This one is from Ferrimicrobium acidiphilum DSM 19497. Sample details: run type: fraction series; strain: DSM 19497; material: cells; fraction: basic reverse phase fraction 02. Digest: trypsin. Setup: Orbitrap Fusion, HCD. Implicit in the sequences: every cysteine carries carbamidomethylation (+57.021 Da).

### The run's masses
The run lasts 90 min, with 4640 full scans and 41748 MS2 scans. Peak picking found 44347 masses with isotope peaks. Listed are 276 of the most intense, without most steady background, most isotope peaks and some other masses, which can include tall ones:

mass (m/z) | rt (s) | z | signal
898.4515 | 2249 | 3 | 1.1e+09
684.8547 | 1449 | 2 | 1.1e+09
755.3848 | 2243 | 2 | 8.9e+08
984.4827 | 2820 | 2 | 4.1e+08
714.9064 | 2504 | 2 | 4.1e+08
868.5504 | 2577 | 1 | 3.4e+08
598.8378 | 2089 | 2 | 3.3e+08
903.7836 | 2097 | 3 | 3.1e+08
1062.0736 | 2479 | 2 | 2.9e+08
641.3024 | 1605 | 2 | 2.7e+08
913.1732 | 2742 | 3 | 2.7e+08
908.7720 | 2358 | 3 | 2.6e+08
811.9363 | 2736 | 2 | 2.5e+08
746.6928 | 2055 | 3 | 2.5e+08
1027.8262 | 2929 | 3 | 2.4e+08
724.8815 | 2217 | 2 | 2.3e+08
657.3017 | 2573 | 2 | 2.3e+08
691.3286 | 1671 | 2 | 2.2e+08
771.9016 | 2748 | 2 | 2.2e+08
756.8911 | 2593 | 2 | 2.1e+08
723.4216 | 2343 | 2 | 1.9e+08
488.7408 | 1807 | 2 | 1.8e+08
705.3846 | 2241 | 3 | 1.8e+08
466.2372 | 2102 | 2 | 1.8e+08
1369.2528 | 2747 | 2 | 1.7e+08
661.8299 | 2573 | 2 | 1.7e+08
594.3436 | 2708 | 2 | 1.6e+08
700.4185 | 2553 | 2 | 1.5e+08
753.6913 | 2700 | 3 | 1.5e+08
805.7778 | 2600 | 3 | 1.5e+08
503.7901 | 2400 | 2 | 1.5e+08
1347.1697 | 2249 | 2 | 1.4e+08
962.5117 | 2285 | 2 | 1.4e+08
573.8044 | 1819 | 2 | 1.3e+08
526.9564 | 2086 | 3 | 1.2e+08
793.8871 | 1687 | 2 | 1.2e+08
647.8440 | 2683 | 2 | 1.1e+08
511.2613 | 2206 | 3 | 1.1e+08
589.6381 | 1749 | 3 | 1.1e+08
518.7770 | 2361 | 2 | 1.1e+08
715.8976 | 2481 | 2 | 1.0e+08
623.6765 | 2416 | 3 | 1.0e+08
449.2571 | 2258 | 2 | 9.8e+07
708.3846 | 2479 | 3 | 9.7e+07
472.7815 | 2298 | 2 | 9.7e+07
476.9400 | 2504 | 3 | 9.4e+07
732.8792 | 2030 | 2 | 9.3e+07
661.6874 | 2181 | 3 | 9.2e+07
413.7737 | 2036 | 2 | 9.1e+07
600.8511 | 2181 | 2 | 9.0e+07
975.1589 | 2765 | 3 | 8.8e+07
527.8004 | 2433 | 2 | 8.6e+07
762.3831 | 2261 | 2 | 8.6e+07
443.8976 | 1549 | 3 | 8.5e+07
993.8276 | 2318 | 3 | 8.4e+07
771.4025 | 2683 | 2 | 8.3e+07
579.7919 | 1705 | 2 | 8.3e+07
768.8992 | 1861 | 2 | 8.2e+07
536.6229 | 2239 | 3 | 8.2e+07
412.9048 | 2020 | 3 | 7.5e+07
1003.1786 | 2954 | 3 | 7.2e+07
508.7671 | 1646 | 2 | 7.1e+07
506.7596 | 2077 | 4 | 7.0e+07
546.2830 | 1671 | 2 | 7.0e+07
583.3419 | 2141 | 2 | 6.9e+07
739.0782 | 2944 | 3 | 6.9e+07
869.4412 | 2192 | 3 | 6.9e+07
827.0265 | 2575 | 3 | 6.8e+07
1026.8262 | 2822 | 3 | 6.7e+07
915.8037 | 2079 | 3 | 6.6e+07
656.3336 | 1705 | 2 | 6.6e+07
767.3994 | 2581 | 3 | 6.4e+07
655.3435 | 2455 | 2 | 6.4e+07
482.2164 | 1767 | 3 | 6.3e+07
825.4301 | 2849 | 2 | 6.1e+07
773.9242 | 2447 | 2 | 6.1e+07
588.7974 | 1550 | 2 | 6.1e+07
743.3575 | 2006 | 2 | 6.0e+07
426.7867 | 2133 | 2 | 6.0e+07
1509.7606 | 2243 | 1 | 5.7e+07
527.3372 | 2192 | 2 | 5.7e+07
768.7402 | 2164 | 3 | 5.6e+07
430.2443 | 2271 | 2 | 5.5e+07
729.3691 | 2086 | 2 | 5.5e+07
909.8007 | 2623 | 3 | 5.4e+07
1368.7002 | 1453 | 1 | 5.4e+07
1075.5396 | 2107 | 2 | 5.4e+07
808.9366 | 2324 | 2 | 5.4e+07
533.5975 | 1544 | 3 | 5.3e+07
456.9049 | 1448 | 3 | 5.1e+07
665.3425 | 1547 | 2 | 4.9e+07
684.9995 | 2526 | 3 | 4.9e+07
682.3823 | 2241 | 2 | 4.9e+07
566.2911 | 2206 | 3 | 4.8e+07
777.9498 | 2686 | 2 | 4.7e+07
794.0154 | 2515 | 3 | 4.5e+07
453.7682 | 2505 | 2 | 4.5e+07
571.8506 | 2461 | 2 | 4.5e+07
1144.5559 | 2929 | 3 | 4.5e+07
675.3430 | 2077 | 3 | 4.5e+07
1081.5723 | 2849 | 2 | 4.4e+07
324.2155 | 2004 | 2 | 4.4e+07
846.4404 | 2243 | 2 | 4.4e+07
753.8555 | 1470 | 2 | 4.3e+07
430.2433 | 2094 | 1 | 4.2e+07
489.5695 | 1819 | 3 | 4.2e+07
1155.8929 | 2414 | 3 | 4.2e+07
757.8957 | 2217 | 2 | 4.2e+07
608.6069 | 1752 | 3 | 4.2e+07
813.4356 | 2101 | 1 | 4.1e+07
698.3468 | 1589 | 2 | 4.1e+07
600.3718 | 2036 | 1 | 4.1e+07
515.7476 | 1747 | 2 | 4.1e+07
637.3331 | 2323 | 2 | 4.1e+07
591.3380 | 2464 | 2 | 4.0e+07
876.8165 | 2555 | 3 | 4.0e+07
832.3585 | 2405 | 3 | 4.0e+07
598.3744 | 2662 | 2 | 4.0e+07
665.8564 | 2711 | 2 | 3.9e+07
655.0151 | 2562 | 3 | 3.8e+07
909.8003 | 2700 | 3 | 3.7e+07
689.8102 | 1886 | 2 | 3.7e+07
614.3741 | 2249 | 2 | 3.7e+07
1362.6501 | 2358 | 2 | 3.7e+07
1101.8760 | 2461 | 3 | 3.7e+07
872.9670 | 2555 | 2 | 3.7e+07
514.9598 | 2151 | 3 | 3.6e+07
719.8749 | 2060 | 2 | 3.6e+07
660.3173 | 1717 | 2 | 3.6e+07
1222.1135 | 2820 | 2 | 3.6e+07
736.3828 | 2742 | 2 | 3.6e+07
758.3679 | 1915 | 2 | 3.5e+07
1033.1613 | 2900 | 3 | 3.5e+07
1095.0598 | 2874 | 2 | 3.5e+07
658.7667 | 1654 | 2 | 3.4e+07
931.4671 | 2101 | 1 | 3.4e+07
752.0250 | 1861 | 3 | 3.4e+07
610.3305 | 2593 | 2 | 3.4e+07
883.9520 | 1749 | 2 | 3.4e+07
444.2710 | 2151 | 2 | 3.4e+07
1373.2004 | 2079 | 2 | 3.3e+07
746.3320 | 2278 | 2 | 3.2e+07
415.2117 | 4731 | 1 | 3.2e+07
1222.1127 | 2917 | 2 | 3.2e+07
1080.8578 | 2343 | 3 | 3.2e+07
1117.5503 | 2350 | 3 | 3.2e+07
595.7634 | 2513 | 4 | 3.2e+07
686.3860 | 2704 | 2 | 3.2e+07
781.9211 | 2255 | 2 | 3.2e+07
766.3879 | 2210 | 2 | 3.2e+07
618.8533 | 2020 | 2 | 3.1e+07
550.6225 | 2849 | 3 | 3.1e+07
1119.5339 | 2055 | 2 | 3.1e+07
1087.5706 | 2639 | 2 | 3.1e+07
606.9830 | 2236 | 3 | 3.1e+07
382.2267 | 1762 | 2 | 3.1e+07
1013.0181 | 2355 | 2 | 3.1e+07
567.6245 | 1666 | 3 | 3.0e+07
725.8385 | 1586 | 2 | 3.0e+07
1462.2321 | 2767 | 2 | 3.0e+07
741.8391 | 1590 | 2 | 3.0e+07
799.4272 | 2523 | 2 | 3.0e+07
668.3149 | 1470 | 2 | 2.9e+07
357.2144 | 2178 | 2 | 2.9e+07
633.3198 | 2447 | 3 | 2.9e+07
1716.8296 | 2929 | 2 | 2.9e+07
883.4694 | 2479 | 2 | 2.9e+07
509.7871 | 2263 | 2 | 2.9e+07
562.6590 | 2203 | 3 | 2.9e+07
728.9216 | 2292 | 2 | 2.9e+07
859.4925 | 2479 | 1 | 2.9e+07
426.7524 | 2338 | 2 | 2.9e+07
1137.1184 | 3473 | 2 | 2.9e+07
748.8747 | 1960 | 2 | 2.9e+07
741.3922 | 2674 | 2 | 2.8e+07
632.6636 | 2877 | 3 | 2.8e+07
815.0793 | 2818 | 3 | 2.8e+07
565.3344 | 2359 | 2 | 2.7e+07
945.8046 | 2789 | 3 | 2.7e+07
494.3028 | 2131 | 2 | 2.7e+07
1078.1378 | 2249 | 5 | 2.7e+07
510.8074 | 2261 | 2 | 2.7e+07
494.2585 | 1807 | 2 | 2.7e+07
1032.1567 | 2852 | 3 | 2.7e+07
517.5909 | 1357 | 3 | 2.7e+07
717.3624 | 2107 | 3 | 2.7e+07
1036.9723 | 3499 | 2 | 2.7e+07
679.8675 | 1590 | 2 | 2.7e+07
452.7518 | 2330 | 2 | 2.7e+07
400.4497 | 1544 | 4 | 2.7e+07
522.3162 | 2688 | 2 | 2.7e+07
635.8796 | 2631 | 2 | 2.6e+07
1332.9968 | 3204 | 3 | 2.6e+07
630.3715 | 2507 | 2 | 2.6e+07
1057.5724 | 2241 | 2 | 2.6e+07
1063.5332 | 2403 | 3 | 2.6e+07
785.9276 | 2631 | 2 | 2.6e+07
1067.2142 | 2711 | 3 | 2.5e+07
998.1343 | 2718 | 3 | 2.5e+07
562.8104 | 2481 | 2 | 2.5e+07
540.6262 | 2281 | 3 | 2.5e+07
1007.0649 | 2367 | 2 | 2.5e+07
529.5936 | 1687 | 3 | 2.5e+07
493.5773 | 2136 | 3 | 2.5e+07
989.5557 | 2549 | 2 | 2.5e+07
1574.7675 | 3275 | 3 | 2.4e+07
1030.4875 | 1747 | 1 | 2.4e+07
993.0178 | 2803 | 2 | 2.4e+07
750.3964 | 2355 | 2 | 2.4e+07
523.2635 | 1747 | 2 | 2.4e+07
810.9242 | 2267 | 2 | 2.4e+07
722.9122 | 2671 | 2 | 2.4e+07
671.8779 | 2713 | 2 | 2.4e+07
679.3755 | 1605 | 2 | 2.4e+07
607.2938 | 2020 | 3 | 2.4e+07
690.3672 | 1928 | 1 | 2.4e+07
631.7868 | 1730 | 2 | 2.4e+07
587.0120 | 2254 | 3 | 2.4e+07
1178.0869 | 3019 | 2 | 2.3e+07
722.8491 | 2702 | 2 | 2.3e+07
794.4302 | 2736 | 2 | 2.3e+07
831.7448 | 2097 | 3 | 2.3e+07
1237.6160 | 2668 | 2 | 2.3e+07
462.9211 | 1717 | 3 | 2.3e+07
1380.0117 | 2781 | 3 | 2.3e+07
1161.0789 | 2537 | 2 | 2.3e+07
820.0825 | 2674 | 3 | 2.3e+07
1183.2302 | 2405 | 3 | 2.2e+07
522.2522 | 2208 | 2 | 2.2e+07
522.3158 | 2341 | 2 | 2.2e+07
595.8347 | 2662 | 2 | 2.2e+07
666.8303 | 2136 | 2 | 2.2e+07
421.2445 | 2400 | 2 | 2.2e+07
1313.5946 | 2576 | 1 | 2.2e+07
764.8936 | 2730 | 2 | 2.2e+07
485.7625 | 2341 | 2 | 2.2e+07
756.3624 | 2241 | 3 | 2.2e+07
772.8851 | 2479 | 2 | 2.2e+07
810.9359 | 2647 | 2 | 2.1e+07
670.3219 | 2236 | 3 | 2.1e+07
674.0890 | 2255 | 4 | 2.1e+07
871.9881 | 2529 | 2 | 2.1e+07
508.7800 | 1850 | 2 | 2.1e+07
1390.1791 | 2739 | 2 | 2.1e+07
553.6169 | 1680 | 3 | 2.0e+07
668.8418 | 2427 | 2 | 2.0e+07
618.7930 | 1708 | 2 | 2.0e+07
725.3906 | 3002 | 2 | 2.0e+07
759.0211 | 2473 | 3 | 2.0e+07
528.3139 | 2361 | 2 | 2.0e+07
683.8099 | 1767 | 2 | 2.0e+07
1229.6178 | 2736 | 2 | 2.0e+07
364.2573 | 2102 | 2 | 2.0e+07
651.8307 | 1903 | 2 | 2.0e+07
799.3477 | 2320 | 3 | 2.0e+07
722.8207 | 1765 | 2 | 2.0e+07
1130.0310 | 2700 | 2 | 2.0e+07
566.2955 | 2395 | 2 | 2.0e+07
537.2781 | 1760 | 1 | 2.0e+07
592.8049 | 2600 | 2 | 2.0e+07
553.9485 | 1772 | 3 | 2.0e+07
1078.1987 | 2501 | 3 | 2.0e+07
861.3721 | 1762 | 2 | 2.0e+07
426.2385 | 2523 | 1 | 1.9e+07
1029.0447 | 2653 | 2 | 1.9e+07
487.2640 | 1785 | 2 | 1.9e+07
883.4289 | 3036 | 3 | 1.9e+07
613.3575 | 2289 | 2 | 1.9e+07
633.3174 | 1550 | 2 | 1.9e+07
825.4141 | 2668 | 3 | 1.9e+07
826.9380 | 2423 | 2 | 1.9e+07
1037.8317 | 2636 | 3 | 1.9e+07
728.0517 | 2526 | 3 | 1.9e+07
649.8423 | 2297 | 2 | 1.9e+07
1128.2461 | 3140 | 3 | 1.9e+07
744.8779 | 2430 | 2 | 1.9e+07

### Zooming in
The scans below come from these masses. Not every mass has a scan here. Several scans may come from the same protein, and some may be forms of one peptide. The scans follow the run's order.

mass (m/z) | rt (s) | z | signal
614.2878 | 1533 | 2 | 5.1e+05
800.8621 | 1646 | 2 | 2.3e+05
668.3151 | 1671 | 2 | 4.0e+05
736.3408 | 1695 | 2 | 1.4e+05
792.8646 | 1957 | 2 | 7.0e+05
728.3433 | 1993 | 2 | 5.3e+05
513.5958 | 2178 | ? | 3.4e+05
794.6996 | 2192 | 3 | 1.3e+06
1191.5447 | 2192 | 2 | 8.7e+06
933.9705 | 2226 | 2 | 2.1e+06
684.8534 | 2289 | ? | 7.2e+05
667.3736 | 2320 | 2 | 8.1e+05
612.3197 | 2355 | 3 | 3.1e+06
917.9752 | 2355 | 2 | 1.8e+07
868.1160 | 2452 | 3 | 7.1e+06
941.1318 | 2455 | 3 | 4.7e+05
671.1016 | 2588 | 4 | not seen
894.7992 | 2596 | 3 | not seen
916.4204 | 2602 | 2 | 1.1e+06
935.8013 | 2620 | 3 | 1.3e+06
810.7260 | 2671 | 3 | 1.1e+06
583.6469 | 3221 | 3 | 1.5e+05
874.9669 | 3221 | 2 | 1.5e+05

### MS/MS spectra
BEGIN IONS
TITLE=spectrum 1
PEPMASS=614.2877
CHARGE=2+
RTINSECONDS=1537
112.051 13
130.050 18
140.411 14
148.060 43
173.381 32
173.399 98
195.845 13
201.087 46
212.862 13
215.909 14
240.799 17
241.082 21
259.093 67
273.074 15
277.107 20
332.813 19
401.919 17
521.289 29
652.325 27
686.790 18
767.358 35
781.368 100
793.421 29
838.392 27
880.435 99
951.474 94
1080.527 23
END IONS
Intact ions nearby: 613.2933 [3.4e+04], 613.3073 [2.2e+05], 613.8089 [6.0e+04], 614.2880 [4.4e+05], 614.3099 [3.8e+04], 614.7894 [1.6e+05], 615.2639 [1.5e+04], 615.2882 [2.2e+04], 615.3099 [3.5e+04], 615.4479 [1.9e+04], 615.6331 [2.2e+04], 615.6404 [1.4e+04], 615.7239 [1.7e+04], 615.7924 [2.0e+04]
Match: IAAHQMEVAEE
Certainty: 99%
From: Carbon monoxide dehydrogenase large chain (cutL1, A0A0D8FW69)
Fragment matches: 130.050 [y1-18], 148.060 [y1], 201.087 [internal-AE], 259.093 [y2-18], 277.107 [y2], 521.289 [b5], 652.325 [b6], 781.368 [b7], 880.435 [b8], 951.474 [b9], 1080.527 [b10]

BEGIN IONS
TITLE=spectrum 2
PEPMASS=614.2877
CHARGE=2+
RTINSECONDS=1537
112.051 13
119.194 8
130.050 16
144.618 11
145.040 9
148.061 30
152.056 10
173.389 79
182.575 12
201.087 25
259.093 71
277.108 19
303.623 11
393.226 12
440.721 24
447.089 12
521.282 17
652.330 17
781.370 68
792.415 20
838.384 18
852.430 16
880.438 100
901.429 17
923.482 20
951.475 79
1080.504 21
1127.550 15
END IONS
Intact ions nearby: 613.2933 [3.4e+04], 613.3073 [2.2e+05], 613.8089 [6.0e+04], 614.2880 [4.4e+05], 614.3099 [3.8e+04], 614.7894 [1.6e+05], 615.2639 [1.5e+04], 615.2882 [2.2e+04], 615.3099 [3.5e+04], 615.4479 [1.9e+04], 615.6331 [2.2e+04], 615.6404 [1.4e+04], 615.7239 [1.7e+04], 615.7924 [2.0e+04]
Same precursor as scan 1 and at about the same time. Recurring here: that scan's b5, b6, b7, b8, b9, b10, y1 and y2.
Match: IAAHQMEVAEE
Certainty: 99%
From: Carbon monoxide dehydrogenase large chain (cutL1, A0A0D8FW69)
Fragment matches: 130.050 [y1-18], 148.061 [y1], 201.087 [internal-AE], 259.093 [y2-18], 277.108 [y2], 393.226 [b4], 440.721 [b8^2+], 521.282 [b5], 652.330 [b6], 781.370 [b7], 880.438 [b8], 923.482 [a9], 951.475 [b9], 1080.504 [b10]

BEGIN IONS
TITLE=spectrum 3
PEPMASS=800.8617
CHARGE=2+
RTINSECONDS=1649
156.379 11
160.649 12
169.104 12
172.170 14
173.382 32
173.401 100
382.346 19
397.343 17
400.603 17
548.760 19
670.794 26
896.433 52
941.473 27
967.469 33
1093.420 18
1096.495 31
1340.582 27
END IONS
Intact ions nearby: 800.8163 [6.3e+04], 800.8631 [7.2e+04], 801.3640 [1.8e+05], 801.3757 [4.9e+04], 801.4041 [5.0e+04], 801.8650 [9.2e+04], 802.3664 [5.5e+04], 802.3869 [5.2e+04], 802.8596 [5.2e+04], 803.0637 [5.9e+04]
Match: IAAHQM[Oxidation]EVAEEDLE
Certainty: 80%
From: Carbon monoxide dehydrogenase large chain (cutL1, A0A0D8FW69), if the peptide is right
Fragment matches: 548.760 [b10^2+], 670.794 [b12^2+], 896.433 [b8], 967.469 [b9], 1340.582 [b12]

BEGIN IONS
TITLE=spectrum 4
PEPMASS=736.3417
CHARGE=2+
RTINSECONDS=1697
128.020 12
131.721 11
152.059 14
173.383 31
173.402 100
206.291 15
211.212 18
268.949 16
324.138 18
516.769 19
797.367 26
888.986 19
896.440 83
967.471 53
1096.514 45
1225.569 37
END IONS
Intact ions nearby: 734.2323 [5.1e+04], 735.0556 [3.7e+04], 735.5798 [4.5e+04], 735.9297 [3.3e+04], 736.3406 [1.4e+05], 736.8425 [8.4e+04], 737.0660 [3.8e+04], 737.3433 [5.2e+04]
Match: IAAHQM[Oxidation]EVAEEDL
Certainty: 80%
From: Carbon monoxide dehydrogenase large chain (cutL1, A0A0D8FW69), if the peptide is right
Fragment matches: 797.367 [b7], 896.440 [b8], 967.471 [b9], 1096.514 [b10], 1225.569 [b11]

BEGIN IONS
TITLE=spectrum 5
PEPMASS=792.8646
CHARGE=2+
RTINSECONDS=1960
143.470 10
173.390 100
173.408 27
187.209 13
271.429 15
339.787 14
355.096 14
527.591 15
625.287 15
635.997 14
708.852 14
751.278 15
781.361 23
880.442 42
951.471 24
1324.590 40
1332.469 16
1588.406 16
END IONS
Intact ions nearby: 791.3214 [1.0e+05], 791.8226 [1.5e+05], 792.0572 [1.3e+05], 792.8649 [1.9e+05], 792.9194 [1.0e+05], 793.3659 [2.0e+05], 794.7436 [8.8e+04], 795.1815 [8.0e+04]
Compared with scan 1, the neutral mass is about 357.15 Da heavier. The peaks in common include that scan's b7, b8 and b9.
Match: IAAHQMEVAEEDLE
Certainty: 90%
From: Carbon monoxide dehydrogenase large chain (cutL1, A0A0D8FW69)
Fragment matches: 781.361 [b7], 880.442 [b8], 951.471 [b9], 1324.590 [b12]

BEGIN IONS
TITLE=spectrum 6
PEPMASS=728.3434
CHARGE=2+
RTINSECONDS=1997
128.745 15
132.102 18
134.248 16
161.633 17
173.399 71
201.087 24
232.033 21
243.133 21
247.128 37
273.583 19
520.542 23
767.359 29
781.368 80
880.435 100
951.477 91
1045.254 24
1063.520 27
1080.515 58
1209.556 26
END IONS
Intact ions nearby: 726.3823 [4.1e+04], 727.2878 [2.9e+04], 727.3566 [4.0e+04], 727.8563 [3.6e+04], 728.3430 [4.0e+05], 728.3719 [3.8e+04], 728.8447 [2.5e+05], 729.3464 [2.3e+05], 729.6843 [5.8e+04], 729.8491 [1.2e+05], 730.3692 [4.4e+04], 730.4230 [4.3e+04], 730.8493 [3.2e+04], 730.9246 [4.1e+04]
Compared with scan 5, the neutral mass is about 129.04 Da lighter. Shared peaks include scan 5's b7, b8 and b9.
Match: IAAHQMEVAEEDL
Certainty: 99%
From: Carbon monoxide dehydrogenase large chain (cutL1, A0A0D8FW69)
Fragment matches: 132.102 [y1], 201.087 [internal-AE], 247.128 [y2], 781.368 [b7], 880.435 [b8], 951.477 [b9], 1080.515 [b10], 1209.556 [b11]

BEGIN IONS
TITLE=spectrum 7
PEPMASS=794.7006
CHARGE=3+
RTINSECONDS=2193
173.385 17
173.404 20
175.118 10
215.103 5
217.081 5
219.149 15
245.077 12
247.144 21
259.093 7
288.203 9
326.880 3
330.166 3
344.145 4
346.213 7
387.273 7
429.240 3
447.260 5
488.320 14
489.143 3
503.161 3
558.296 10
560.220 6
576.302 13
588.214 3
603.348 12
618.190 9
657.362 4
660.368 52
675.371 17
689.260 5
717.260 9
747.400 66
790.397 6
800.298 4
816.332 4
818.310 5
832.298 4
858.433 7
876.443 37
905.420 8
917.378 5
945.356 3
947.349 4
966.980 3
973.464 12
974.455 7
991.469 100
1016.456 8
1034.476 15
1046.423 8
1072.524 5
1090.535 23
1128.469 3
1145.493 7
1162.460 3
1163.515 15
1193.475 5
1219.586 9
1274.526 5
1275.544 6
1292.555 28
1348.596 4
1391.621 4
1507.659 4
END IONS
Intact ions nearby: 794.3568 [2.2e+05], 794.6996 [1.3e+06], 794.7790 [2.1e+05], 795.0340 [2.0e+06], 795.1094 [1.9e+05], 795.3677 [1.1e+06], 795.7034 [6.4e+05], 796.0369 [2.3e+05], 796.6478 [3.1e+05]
Match: FVVTEVDDEEEVDESGDTVIR
Certainty: 99%
From: DUF4193 family protein (FEAC_02500, A0A0D8FX87)
Fragment matches: 175.118 [y1], 215.103 [internal-VD], 217.081 [internal-ES], 219.149 [a2], 245.077 [internal-DE], 247.144 [b2], 259.093 [internal-EE], 288.203 [y2], 330.166 [internal-VTE], 344.145 [internal-EVD], 346.213 [b3], 387.273 [y3], 447.260 [b4], 488.320 [y4], 489.143 [internal-DDEE], 503.161 [internal-DEEE], 558.296 [b5-18], 576.302 [b5], 603.348 [y5], 657.362 [b6-18], 660.368 [y6], 675.371 [b6], 747.400 [y7], 790.397 [b7], 858.433 [y8-18], 876.443 [y8], 905.420 [b8], 973.464 [y9-18], 991.469 [y9], 1016.456 [b9-18], 1034.476 [b9], 1072.524 [y10-18], 1090.535 [y10], 1145.493 [b10-18], 1163.515 [b10], 1219.586 [y11], 1292.555 [b11], 1391.621 [b12]

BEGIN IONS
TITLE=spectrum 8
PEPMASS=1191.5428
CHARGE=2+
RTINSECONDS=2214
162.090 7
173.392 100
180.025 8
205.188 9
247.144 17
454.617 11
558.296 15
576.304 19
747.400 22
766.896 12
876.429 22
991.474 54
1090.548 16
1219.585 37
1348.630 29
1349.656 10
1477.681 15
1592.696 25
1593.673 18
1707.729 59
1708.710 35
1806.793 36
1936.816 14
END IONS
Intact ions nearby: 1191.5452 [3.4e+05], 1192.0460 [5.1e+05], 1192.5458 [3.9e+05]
Same neutral mass as scan 7, in a different charge state and at about the same time. Shared peaks include scan 7's b2, b5, y7, y9, y10 and y11.
Match: FVVTEVDDEEEVDESGDTVIR
Certainty: 99%
From: DUF4193 family protein (FEAC_02500, A0A0D8FX87)
Fragment matches: 247.144 [b2], 558.296 [b5-18], 576.304 [b5], 747.400 [y7], 991.474 [y9], 1090.548 [y10], 1219.585 [y11], 1348.630 [y12], 1477.681 [y13], 1592.696 [y14], 1707.729 [y15], 1806.793 [y16]

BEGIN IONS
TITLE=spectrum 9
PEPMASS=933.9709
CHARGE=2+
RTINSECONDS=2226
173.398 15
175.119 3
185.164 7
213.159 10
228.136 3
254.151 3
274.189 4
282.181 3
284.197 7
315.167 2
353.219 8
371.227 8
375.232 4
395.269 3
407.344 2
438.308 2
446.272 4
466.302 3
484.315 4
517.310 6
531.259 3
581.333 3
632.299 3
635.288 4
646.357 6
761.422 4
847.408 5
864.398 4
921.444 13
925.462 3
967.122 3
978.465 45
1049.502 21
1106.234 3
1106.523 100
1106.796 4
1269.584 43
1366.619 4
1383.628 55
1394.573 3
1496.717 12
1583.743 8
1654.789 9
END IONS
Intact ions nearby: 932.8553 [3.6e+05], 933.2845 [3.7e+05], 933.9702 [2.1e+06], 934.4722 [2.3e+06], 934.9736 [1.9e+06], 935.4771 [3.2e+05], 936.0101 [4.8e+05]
Match: VLASLNYGAGGW[Dioxidation]EAATVR
Certainty: 90%
From: Carbon monoxide dehydrogenase large chain (cutL1, A0A0D8FW69)
Fragment matches: 175.119 [y1], 185.164 [a2], 213.159 [b2], 228.136 [internal-LN], 274.189 [y2], 284.197 [b3], 315.167 [internal-SLN], 353.219 [b4-18], 371.227 [b4], 375.232 [y3], 446.272 [y4], 466.302 [b5-18], 484.315 [b5], 517.310 [y5], 581.333 [b6-17], 635.288 [y12^2+], 646.357 [y6], 761.422 [b7], 921.444 [y8], 925.462 [precursor-17^2+], 978.465 [y9], 1049.502 [y10], 1106.523 [y11], 1269.584 [y12], 1366.619 [y13-17], 1383.628 [y13], 1496.717 [y14], 1583.743 [y15], 1654.789 [y16]

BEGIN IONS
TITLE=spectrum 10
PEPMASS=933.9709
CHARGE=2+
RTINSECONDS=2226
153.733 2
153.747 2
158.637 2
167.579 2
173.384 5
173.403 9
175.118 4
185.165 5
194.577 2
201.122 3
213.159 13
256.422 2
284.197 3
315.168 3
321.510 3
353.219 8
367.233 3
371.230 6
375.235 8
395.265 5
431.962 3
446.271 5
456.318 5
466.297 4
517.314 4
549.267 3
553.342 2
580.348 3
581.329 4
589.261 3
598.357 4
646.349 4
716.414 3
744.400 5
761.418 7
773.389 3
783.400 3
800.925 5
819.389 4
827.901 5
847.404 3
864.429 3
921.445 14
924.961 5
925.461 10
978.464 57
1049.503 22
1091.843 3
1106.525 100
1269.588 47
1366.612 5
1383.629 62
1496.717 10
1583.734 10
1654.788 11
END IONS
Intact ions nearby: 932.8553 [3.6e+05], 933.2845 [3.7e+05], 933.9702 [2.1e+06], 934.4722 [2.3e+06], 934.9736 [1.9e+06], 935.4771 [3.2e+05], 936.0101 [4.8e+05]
The same precursor as scan 9 and at about the same time. Recurring here: scan 9's y9, y10, y11, y12, y13, y14, y15 and y16.
Match: VLASLNYGAGGW[Dioxidation]EAATVR
Certainty: 90%
From: Carbon monoxide dehydrogenase large chain (cutL1, A0A0D8FW69)
Fragment matches: 175.118 [y1], 185.165 [a2], 201.122 [internal-SL], 213.159 [b2], 284.197 [b3], 315.168 [internal-SLN], 353.219 [b4-18], 371.230 [b4], 375.235 [y3], 446.271 [y4], 466.297 [b5-18], 517.314 [y5], 580.348 [b6-18], 581.329 [b6-17], 598.357 [b6], 646.349 [y6], 744.400 [b7-17], 761.418 [b7], 819.389 [y16-17^2+], 827.901 [y16^2+], 847.404 [y7-17], 864.429 [y7], 921.445 [y8], 924.961 [precursor-18^2+], 925.461 [precursor-17^2+], 978.464 [y9], 1049.503 [y10], 1106.525 [y11], 1269.588 [y12], 1366.612 [y13-17], 1383.629 [y13], 1496.717 [y14], 1583.734 [y15], 1654.788 [y16]

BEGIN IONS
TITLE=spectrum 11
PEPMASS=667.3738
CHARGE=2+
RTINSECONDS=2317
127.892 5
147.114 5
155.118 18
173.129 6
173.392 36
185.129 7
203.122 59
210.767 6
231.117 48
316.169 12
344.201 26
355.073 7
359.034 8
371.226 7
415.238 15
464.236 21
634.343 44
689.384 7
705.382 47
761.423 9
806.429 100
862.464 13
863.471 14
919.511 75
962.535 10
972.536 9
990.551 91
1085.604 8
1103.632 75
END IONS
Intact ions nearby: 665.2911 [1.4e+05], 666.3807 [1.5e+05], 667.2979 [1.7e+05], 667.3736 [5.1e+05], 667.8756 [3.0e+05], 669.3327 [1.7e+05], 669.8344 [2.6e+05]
Match: VMLALTAGISETK
Certainty: 99%
From: Carbon monoxide dehydrogenase large chain (cutL1, A0A0D8FW69)
Fragment matches: 147.114 [y1], 185.129 [internal-LA], 203.122 [a2], 231.117 [b2], 316.169 [internal-MLA], 344.201 [b3], 415.238 [b4], 464.236 [y4], 634.343 [y6], 705.382 [y7], 806.429 [y8], 919.511 [y9], 972.536 [y10-18], 990.551 [y10], 1103.632 [y11]

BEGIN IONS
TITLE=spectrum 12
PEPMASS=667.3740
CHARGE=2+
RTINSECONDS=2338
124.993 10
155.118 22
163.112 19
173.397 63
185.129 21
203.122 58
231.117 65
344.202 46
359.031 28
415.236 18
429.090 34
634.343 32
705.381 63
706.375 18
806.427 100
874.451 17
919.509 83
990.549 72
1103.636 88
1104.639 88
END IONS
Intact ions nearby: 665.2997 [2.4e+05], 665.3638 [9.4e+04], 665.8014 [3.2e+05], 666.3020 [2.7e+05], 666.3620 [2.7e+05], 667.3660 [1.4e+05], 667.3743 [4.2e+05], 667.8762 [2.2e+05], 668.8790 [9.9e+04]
Same precursor as scan 11 and at about the same time. Shared peaks include scan 11's b3, b4, y6, y7, y8, y9, y10 and y11.
Match: VMLALTAGISETK
Certainty: 99%
From: Carbon monoxide dehydrogenase large chain (cutL1, A0A0D8FW69)
Fragment matches: 185.129 [internal-LA], 203.122 [a2], 231.117 [b2], 344.202 [b3], 415.236 [b4], 634.343 [y6], 705.381 [y7], 806.427 [y8], 919.509 [y9], 990.549 [y10], 1103.636 [y11], 1104.639 [y11 isotope]

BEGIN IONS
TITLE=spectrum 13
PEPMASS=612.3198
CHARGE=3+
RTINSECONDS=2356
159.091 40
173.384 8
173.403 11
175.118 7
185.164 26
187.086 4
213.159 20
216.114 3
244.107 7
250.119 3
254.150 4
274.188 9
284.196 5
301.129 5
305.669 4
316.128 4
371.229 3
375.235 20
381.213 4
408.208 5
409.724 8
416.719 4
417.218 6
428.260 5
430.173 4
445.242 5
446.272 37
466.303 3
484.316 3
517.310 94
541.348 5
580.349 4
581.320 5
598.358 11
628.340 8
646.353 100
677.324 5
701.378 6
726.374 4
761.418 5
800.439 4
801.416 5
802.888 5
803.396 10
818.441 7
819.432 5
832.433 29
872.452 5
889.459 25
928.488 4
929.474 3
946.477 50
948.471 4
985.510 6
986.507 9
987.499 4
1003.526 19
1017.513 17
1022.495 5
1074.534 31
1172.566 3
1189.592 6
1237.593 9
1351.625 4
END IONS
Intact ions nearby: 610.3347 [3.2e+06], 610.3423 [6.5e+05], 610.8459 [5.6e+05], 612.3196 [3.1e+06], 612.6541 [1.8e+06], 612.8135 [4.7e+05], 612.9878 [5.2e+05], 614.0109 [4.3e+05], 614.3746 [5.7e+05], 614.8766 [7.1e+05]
Against scan 9, this peptide measures about 31.99 Da lighter. Recurring here: that scan's b5, b7, y1, y2, y3, y4, y5 and y6. Moved by the same mass: that scan's y8 to 889.459, y9 to 946.477, y10 to 1017.513, y11 to 1074.534, y12 to 1237.593.
Match: VLASLNYGAGGWEAATVR
Certainty: 99%
From: Carbon monoxide dehydrogenase large chain (cutL1, A0A0D8FW69)
Fragment matches: 159.091 [immonium W], 175.118 [y1], 185.164 [a2], 213.159 [b2], 216.114 [internal-GW-28], 244.107 [internal-GW], 274.188 [y2], 284.196 [b3], 301.129 [internal-GGW], 316.128 [internal-WE], 371.229 [b4], 375.235 [y3], 408.208 [y7-17^2+], 416.719 [y7^2+], 428.260 [y4-18], 430.173 [internal-GGWE], 446.272 [y4], 466.303 [b5-18], 484.316 [b5], 517.310 [y5], 580.349 [b6-18], 598.358 [b6], 628.340 [y6-18], 646.353 [y6], 761.418 [b7], 800.439 [b8-18], 801.416 [b8-17], 802.888 [y16-18^2+], 803.396 [y16-17^2+], 818.441 [b8], 832.433 [y7], 872.452 [b9-17], 889.459 [y8], 928.488 [b10-18], 929.474 [b10-17], 946.477 [y9], 985.510 [b11-18], 986.507 [b11-17], 1003.526 [b11], 1017.513 [y10], 1074.534 [y11], 1172.566 [b12-17], 1189.592 [b12], 1237.593 [y12], 1351.625 [y13]

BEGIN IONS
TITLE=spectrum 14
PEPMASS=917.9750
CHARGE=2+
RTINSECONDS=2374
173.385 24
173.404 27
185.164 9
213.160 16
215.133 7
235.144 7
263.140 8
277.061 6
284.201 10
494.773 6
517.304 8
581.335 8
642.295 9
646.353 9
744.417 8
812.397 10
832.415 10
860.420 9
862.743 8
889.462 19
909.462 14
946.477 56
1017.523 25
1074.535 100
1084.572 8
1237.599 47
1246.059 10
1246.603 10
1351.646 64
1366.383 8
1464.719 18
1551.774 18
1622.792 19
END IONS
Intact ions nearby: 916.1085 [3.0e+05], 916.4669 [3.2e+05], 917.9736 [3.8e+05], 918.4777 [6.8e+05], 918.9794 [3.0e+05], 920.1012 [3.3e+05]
Same neutral mass as scan 13, at another charge and at about the same time. Recurring here: that scan's y5, y6, y7, y9, y10, y11, y12 and y13.
Match: VLASLNYGAGGWEAATVR
Certainty: 99%
From: Carbon monoxide dehydrogenase large chain (cutL1, A0A0D8FW69)
Fragment matches: 185.164 [a2], 213.160 [b2], 284.201 [b3], 517.304 [y5], 581.335 [b6-17], 646.353 [y6], 832.415 [y7], 889.462 [b9], 909.462 [precursor-17^2+], 946.477 [y9], 1017.523 [y10], 1074.535 [y11], 1237.599 [y12], 1351.646 [y13], 1464.719 [y14], 1551.774 [y15], 1622.792 [y16]

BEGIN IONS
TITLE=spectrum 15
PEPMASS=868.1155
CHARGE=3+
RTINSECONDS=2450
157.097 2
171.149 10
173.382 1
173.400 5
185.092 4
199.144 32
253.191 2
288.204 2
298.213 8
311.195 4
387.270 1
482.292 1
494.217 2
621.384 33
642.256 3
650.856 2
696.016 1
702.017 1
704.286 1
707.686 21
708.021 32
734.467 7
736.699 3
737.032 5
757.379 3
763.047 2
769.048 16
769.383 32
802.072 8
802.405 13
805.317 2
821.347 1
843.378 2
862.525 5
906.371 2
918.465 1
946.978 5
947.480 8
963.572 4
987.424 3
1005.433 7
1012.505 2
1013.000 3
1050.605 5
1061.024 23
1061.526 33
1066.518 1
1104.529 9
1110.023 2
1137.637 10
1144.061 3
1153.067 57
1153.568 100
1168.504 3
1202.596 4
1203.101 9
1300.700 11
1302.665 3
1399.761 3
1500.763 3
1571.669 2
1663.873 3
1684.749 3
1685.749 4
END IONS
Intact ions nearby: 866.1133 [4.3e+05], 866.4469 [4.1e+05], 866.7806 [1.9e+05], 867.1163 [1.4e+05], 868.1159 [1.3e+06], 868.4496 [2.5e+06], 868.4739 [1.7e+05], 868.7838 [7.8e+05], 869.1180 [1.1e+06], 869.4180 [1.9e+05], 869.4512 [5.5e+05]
Match: VVVPSPMGGDYTVYSSTQIPHVLR
Certainty: 99%
From: Carbon monoxide dehydrogenase large chain (cutL1, A0A0D8FW69)
Fragment matches: 157.097 [internal-PS-28], 171.149 [a2], 185.092 [internal-PS], 199.144 [b2], 288.204 [y2], 298.213 [b3], 311.195 [y5^2+], 387.270 [y3], 482.292 [b5], 621.384 [y5], 650.856 [y11^2+], 734.467 [y6], 769.048 [y21^3+], 769.383 [y21^3+ isotope], 802.072 [y22^3+], 802.405 [y22^3+ isotope], 862.525 [y7], 918.465 [y16^2+], 946.978 [y17^2+], 947.480 [y17^2+ isotope], 963.572 [y8], 1012.505 [y18^2+], 1013.000 [y18^2+ isotope], 1050.605 [y9], 1061.024 [y19^2+], 1061.526 [y19^2+ isotope], 1104.529 [y20^2+], 1137.637 [y10], 1144.061 [y21-18^2+], 1153.067 [y21^2+], 1153.568 [y21^2+ isotope], 1202.596 [y22^2+], 1203.101 [y22^2+ isotope], 1300.700 [y11], 1399.761 [y12], 1663.873 [y14]

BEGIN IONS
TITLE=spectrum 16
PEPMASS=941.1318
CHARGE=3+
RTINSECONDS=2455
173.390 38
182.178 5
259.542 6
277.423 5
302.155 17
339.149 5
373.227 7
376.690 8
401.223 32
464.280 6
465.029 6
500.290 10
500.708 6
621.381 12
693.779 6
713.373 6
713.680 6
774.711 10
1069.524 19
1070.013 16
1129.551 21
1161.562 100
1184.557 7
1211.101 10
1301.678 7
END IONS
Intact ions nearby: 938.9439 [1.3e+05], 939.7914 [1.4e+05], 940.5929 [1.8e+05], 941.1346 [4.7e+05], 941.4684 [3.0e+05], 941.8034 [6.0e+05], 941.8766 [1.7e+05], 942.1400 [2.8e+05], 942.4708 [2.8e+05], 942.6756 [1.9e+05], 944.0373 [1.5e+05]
Match: AMVVVPSPM[Oxidation]GGDYTVYSSTQ[Deamidated]IPHVLR
Certainty: 50%
From: Carbon monoxide dehydrogenase large chain (cutL1, A0A0D8FW69), if the peptide is right
Fragment matches: 302.155 [b3], 373.227 [a4], 401.223 [b4], 500.290 [b5], 621.381 [y5], 1069.524 [y19^2+], 1161.562 [y21^2+], 1211.101 [y22^2+], 1301.678 [y11]

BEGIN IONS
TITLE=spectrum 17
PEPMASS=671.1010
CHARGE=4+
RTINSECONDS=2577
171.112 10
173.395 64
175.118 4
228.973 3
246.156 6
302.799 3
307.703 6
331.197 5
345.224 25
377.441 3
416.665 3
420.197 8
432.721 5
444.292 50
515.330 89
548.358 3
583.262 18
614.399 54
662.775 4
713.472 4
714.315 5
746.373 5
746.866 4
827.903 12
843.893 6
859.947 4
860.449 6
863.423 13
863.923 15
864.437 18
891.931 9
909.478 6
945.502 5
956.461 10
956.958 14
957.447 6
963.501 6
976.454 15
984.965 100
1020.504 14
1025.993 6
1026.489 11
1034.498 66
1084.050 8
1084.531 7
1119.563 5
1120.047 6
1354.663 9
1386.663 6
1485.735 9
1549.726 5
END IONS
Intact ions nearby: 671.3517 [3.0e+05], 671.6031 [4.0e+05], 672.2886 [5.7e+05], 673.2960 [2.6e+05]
Match: NPAHYPLAVEYVHYAGEGVVAVVAR
Certainty: 99%
From: Carbon monoxide dehydrogenase large chain (cutL1, A0A0D8FW69)
Fragment matches: 171.112 [internal-AV], 175.118 [y1], 246.156 [y2], 307.703 [y6^2+], 345.224 [y3], 420.197 [b4], 432.721 [b8^2+], 444.292 [y4], 515.330 [y5], 583.262 [b5], 614.399 [y6], 713.472 [y7], 746.373 [b13^2+], 827.903 [b14^2+], 859.947 [y16^2+], 860.449 [y16^2+ isotope], 863.423 [b15^2+], 863.923 [b15^2+ isotope], 864.437 [b8], 891.931 [b16^2+], 909.478 [y17^2+], 945.502 [b9-18], 956.461 [b17^2+], 956.958 [b17^2+ isotope], 963.501 [b9], 976.454 [b18-17^2+], 984.965 [b18^2+], 1025.993 [b19-17^2+], 1026.489 [b19-17^2+ isotope], 1034.498 [b19^2+]

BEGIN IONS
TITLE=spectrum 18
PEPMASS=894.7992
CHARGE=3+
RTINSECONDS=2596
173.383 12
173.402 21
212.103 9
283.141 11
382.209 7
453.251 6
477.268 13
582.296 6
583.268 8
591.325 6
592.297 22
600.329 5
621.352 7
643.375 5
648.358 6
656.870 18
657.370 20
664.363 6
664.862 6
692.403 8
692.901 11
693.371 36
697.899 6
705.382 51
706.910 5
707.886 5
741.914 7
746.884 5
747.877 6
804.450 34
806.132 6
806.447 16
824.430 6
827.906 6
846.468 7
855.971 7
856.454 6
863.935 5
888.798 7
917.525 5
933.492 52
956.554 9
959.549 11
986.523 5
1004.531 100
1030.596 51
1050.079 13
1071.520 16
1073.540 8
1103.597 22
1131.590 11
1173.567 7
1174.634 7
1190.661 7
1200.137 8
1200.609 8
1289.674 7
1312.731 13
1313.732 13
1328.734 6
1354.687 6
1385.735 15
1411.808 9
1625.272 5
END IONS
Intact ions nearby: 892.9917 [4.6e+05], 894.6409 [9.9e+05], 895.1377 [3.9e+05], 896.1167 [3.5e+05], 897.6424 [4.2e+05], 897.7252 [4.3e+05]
Match: NPAHYPLAVEYVHYAGEGVVAVVAR with an M+1 precursor
Certainty: 80%
From: Carbon monoxide dehydrogenase large chain (cutL1, A0A0D8FW69), if the peptide is right
Fragment matches: 212.103 [b2], 283.141 [b3], 583.268 [b5], 664.363 [y13^2+], 664.862 [y13^2+ isotope], 705.382 [y14-17^2+], 827.906 [b14^2+], 856.454 [y24^3+], 888.798 [precursor-17^3+], 956.554 [y10], 1050.079 [y20^2+], 1131.590 [y21^2+], 1190.661 [y12], 1200.137 [y22^2+], 1354.687 [b12]

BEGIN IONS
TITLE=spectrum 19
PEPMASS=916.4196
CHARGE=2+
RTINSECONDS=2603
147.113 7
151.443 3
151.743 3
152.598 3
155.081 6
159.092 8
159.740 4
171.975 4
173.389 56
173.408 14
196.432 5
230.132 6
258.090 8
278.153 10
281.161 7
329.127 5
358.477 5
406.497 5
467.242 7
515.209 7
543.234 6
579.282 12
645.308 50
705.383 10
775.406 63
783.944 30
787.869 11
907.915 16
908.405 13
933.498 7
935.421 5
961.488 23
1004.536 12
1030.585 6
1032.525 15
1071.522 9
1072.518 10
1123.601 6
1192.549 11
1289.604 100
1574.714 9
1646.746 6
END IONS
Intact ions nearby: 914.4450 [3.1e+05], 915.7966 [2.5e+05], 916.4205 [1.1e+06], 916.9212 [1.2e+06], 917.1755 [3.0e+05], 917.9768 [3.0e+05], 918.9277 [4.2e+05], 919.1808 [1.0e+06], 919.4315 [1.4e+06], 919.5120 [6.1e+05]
Match: WAGPMPCAWPVTAEMK
Certainty: 99%
From: Carbon monoxide dehydrogenase large chain (cutL1, A0A0D8FW69)
Fragment matches: 147.113 [y1], 155.081 [internal-GP], 159.092 [immonium W], 230.132 [a2], 258.090 [internal-PC], 278.153 [y2], 329.127 [internal-PCA], 515.209 [internal-PCAW], 543.234 [b5], 579.282 [y5], 645.308 [y11^2+], 775.406 [y7], 787.869 [y14^2+], 907.915 [precursor-17^2+], 961.488 [y8], 1032.525 [y9], 1192.549 [y10], 1289.604 [y11], 1574.714 [y14]

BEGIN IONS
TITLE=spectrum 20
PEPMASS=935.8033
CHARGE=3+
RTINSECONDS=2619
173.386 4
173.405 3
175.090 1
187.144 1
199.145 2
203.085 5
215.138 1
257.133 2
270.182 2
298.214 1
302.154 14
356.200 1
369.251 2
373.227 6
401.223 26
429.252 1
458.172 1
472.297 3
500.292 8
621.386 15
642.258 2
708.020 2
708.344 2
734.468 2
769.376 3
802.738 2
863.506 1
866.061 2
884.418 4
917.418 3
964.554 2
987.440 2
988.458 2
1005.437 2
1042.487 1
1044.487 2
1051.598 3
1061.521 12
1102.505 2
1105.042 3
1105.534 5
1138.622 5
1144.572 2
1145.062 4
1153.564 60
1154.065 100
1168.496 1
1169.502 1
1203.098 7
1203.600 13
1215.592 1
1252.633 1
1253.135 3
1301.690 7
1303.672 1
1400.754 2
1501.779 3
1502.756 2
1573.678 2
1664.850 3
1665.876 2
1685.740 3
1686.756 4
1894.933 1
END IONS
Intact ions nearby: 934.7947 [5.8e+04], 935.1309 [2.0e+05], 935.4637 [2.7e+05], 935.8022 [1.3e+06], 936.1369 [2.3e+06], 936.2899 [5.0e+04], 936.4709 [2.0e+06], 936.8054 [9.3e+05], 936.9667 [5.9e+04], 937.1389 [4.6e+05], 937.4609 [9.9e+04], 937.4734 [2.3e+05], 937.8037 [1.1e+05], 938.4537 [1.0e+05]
Match: AMVVVPSPMGGDYTVYSSTQ[Deamidated]IPHVLR
Certainty: 99%
From: Carbon monoxide dehydrogenase large chain (cutL1, A0A0D8FW69)
Fragment matches: 175.090 [a2], 199.145 [internal-VV], 203.085 [b2], 298.214 [internal-VVV], 302.154 [b3], 373.227 [a4], 401.223 [b4], 429.252 [internal-MVVV], 458.172 [internal-PMGGD], 472.297 [a5], 500.292 [b5], 621.386 [y5], 734.468 [y6], 863.506 [y7], 964.554 [y8], 1051.598 [y9], 1061.521 [y19^2+], 1105.042 [y20^2+], 1138.622 [y10], 1145.062 [y21-17^2+], 1153.564 [y21^2+], 1154.065 [y21^2+ isotope], 1203.098 [y22^2+], 1203.600 [y22^2+ isotope], 1252.633 [y23^2+], 1253.135 [y23^2+ isotope], 1301.690 [y11], 1400.754 [y12]

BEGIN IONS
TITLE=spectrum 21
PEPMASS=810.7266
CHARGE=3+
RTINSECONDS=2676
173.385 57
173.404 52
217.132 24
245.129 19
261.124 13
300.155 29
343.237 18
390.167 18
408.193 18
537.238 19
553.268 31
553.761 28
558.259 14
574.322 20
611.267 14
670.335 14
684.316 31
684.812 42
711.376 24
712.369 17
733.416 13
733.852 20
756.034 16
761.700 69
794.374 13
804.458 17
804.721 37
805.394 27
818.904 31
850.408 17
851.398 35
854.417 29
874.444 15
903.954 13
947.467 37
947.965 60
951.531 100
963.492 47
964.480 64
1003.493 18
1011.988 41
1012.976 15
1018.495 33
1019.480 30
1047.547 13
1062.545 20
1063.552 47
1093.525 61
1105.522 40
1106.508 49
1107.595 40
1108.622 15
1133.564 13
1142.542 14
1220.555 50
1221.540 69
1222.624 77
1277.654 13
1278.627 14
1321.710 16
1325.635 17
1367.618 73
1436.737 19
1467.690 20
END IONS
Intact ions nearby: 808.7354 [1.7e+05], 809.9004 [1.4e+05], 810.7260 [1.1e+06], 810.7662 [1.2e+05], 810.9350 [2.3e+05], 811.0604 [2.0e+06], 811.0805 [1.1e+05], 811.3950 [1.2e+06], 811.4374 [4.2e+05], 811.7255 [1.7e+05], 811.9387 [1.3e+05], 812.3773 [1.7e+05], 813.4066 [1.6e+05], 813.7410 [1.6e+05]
Match: FPYQ[Deamidated]SVAGLVFDSGSYHANLEK
Certainty: 98%
From: Carbon monoxide dehydrogenase large chain (cutL1, A0A0D8FW69)
Fragment matches: 217.132 [a2], 245.129 [b2], 261.124 [internal-PY], 390.167 [internal-PYQ[Deamidated]], 408.193 [b3], 537.238 [b4], 553.268 [y10^2+], 574.322 [y5], 684.316 [y12^2+], 684.812 [y12^2+ isotope], 711.376 [y6], 733.852 [y13^2+], 761.700 [y21^3+], 794.374 [b7], 804.721 [precursor-18^3+], 818.904 [y15^2+], 851.398 [b8], 854.417 [y16^2+], 874.444 [y7], 903.954 [y17^2+], 947.467 [y18^2+], 947.965 [y18^2+ isotope], 964.480 [b9], 1003.493 [y19-17^2+], 1011.988 [y19^2+], 1018.495 [y9], 1063.552 [b10], 1093.525 [y20^2+], 1105.522 [y10], 1142.542 [b21^2+], 1220.555 [y11], 1325.635 [b12], 1367.618 [y12]

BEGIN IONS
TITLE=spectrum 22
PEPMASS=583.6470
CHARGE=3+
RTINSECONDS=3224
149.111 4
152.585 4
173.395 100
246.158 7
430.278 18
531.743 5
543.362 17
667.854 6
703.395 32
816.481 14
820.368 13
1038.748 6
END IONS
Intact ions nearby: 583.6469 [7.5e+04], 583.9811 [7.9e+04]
Match: LDVYAEELLCLALAR
Certainty: 90%
From: Carbon monoxide dehydrogenase large chain (cutL1, A0A0D8FW69)
Fragment matches: 246.158 [y2], 430.278 [y4], 543.362 [y5], 703.395 [y6], 816.481 [y7], 820.368 [b7]

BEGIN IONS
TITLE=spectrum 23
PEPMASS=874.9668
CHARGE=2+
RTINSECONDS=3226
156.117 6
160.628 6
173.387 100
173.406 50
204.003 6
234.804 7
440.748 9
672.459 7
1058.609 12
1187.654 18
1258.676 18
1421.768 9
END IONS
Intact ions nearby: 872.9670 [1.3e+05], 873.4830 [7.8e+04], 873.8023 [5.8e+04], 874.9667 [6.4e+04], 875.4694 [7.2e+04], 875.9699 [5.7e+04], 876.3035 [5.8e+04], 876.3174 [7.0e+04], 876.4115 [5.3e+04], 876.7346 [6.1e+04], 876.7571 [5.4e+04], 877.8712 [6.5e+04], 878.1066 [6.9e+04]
Match: LDVYAEELLCLALAR
Certainty: 90%
From: Carbon monoxide dehydrogenase large chain (cutL1, A0A0D8FW69)
Fragment matches: 1058.609 [y9], 1187.654 [y10], 1258.676 [y11], 1421.768 [y12]

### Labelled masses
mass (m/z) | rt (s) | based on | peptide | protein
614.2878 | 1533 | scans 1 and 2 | IAAHQMEVAEE | cutL1
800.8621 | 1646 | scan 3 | IAAHQM[Oxidation]EVAEEDLE (uncertain) | cutL1, if the peptide is right
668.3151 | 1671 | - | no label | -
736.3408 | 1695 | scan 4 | IAAHQM[Oxidation]EVAEEDL (uncertain) | cutL1, if the peptide is right
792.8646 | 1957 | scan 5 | IAAHQMEVAEEDLE | cutL1
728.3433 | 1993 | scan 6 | IAAHQMEVAEEDL | cutL1
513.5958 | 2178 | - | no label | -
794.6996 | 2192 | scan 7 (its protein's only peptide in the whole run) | FVVTEVDDEEEVDESGDTVIR | DUF4193 family protein (A0A0D8FX87) (rests on one peptide)
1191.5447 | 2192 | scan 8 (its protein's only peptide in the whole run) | FVVTEVDDEEEVDESGDTVIR | DUF4193 family protein (A0A0D8FX87) (rests on one peptide)
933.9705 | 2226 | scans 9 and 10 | VLASLNYGAGGW[Dioxidation]EAATVR | cutL1
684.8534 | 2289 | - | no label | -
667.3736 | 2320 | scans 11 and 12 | VMLALTAGISETK | cutL1
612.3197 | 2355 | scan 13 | VLASLNYGAGGWEAATVR | cutL1
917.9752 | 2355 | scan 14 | VLASLNYGAGGWEAATVR | cutL1
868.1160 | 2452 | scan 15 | VVVPSPMGGDYTVYSSTQIPHVLR | cutL1
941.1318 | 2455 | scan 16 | AMVVVPSPM[Oxidation]GGDYTVYSSTQ[Deamidated]IPHVLR (uncertain) | cutL1, if the peptide is right
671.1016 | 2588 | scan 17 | NPAHYPLAVEYVHYAGEGVVAVVAR | cutL1
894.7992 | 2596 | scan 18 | NPAHYPLAVEYVHYAGEGVVAVVAR with an M+1 precursor (uncertain) | cutL1, if the peptide is right
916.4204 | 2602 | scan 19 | WAGPMPCAWPVTAEMK | cutL1
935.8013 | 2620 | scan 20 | AMVVVPSPMGGDYTVYSSTQ[Deamidated]IPHVLR | cutL1
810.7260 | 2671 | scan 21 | FPYQ[Deamidated]SVAGLVFDSGSYHANLEK | cutL1
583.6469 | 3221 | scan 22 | LDVYAEELLCLALAR | cutL1
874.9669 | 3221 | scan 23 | LDVYAEELLCLALAR | cutL1

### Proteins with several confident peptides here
- Scans 1, 2, 5, 6, 9, 10, 11, 12, 13, 14, 15, 17, 19, 20, 21, 22 and 23: 11 peptides of Carbon monoxide dehydrogenase large chain (cutL1, A0A0D8FW69). These scans cover residues 83-123, 208-246, 262-276, 412-433, 477-494 and 576-589 of its 792 residues. Scans 3, 4, 16 and 18 may belong here too.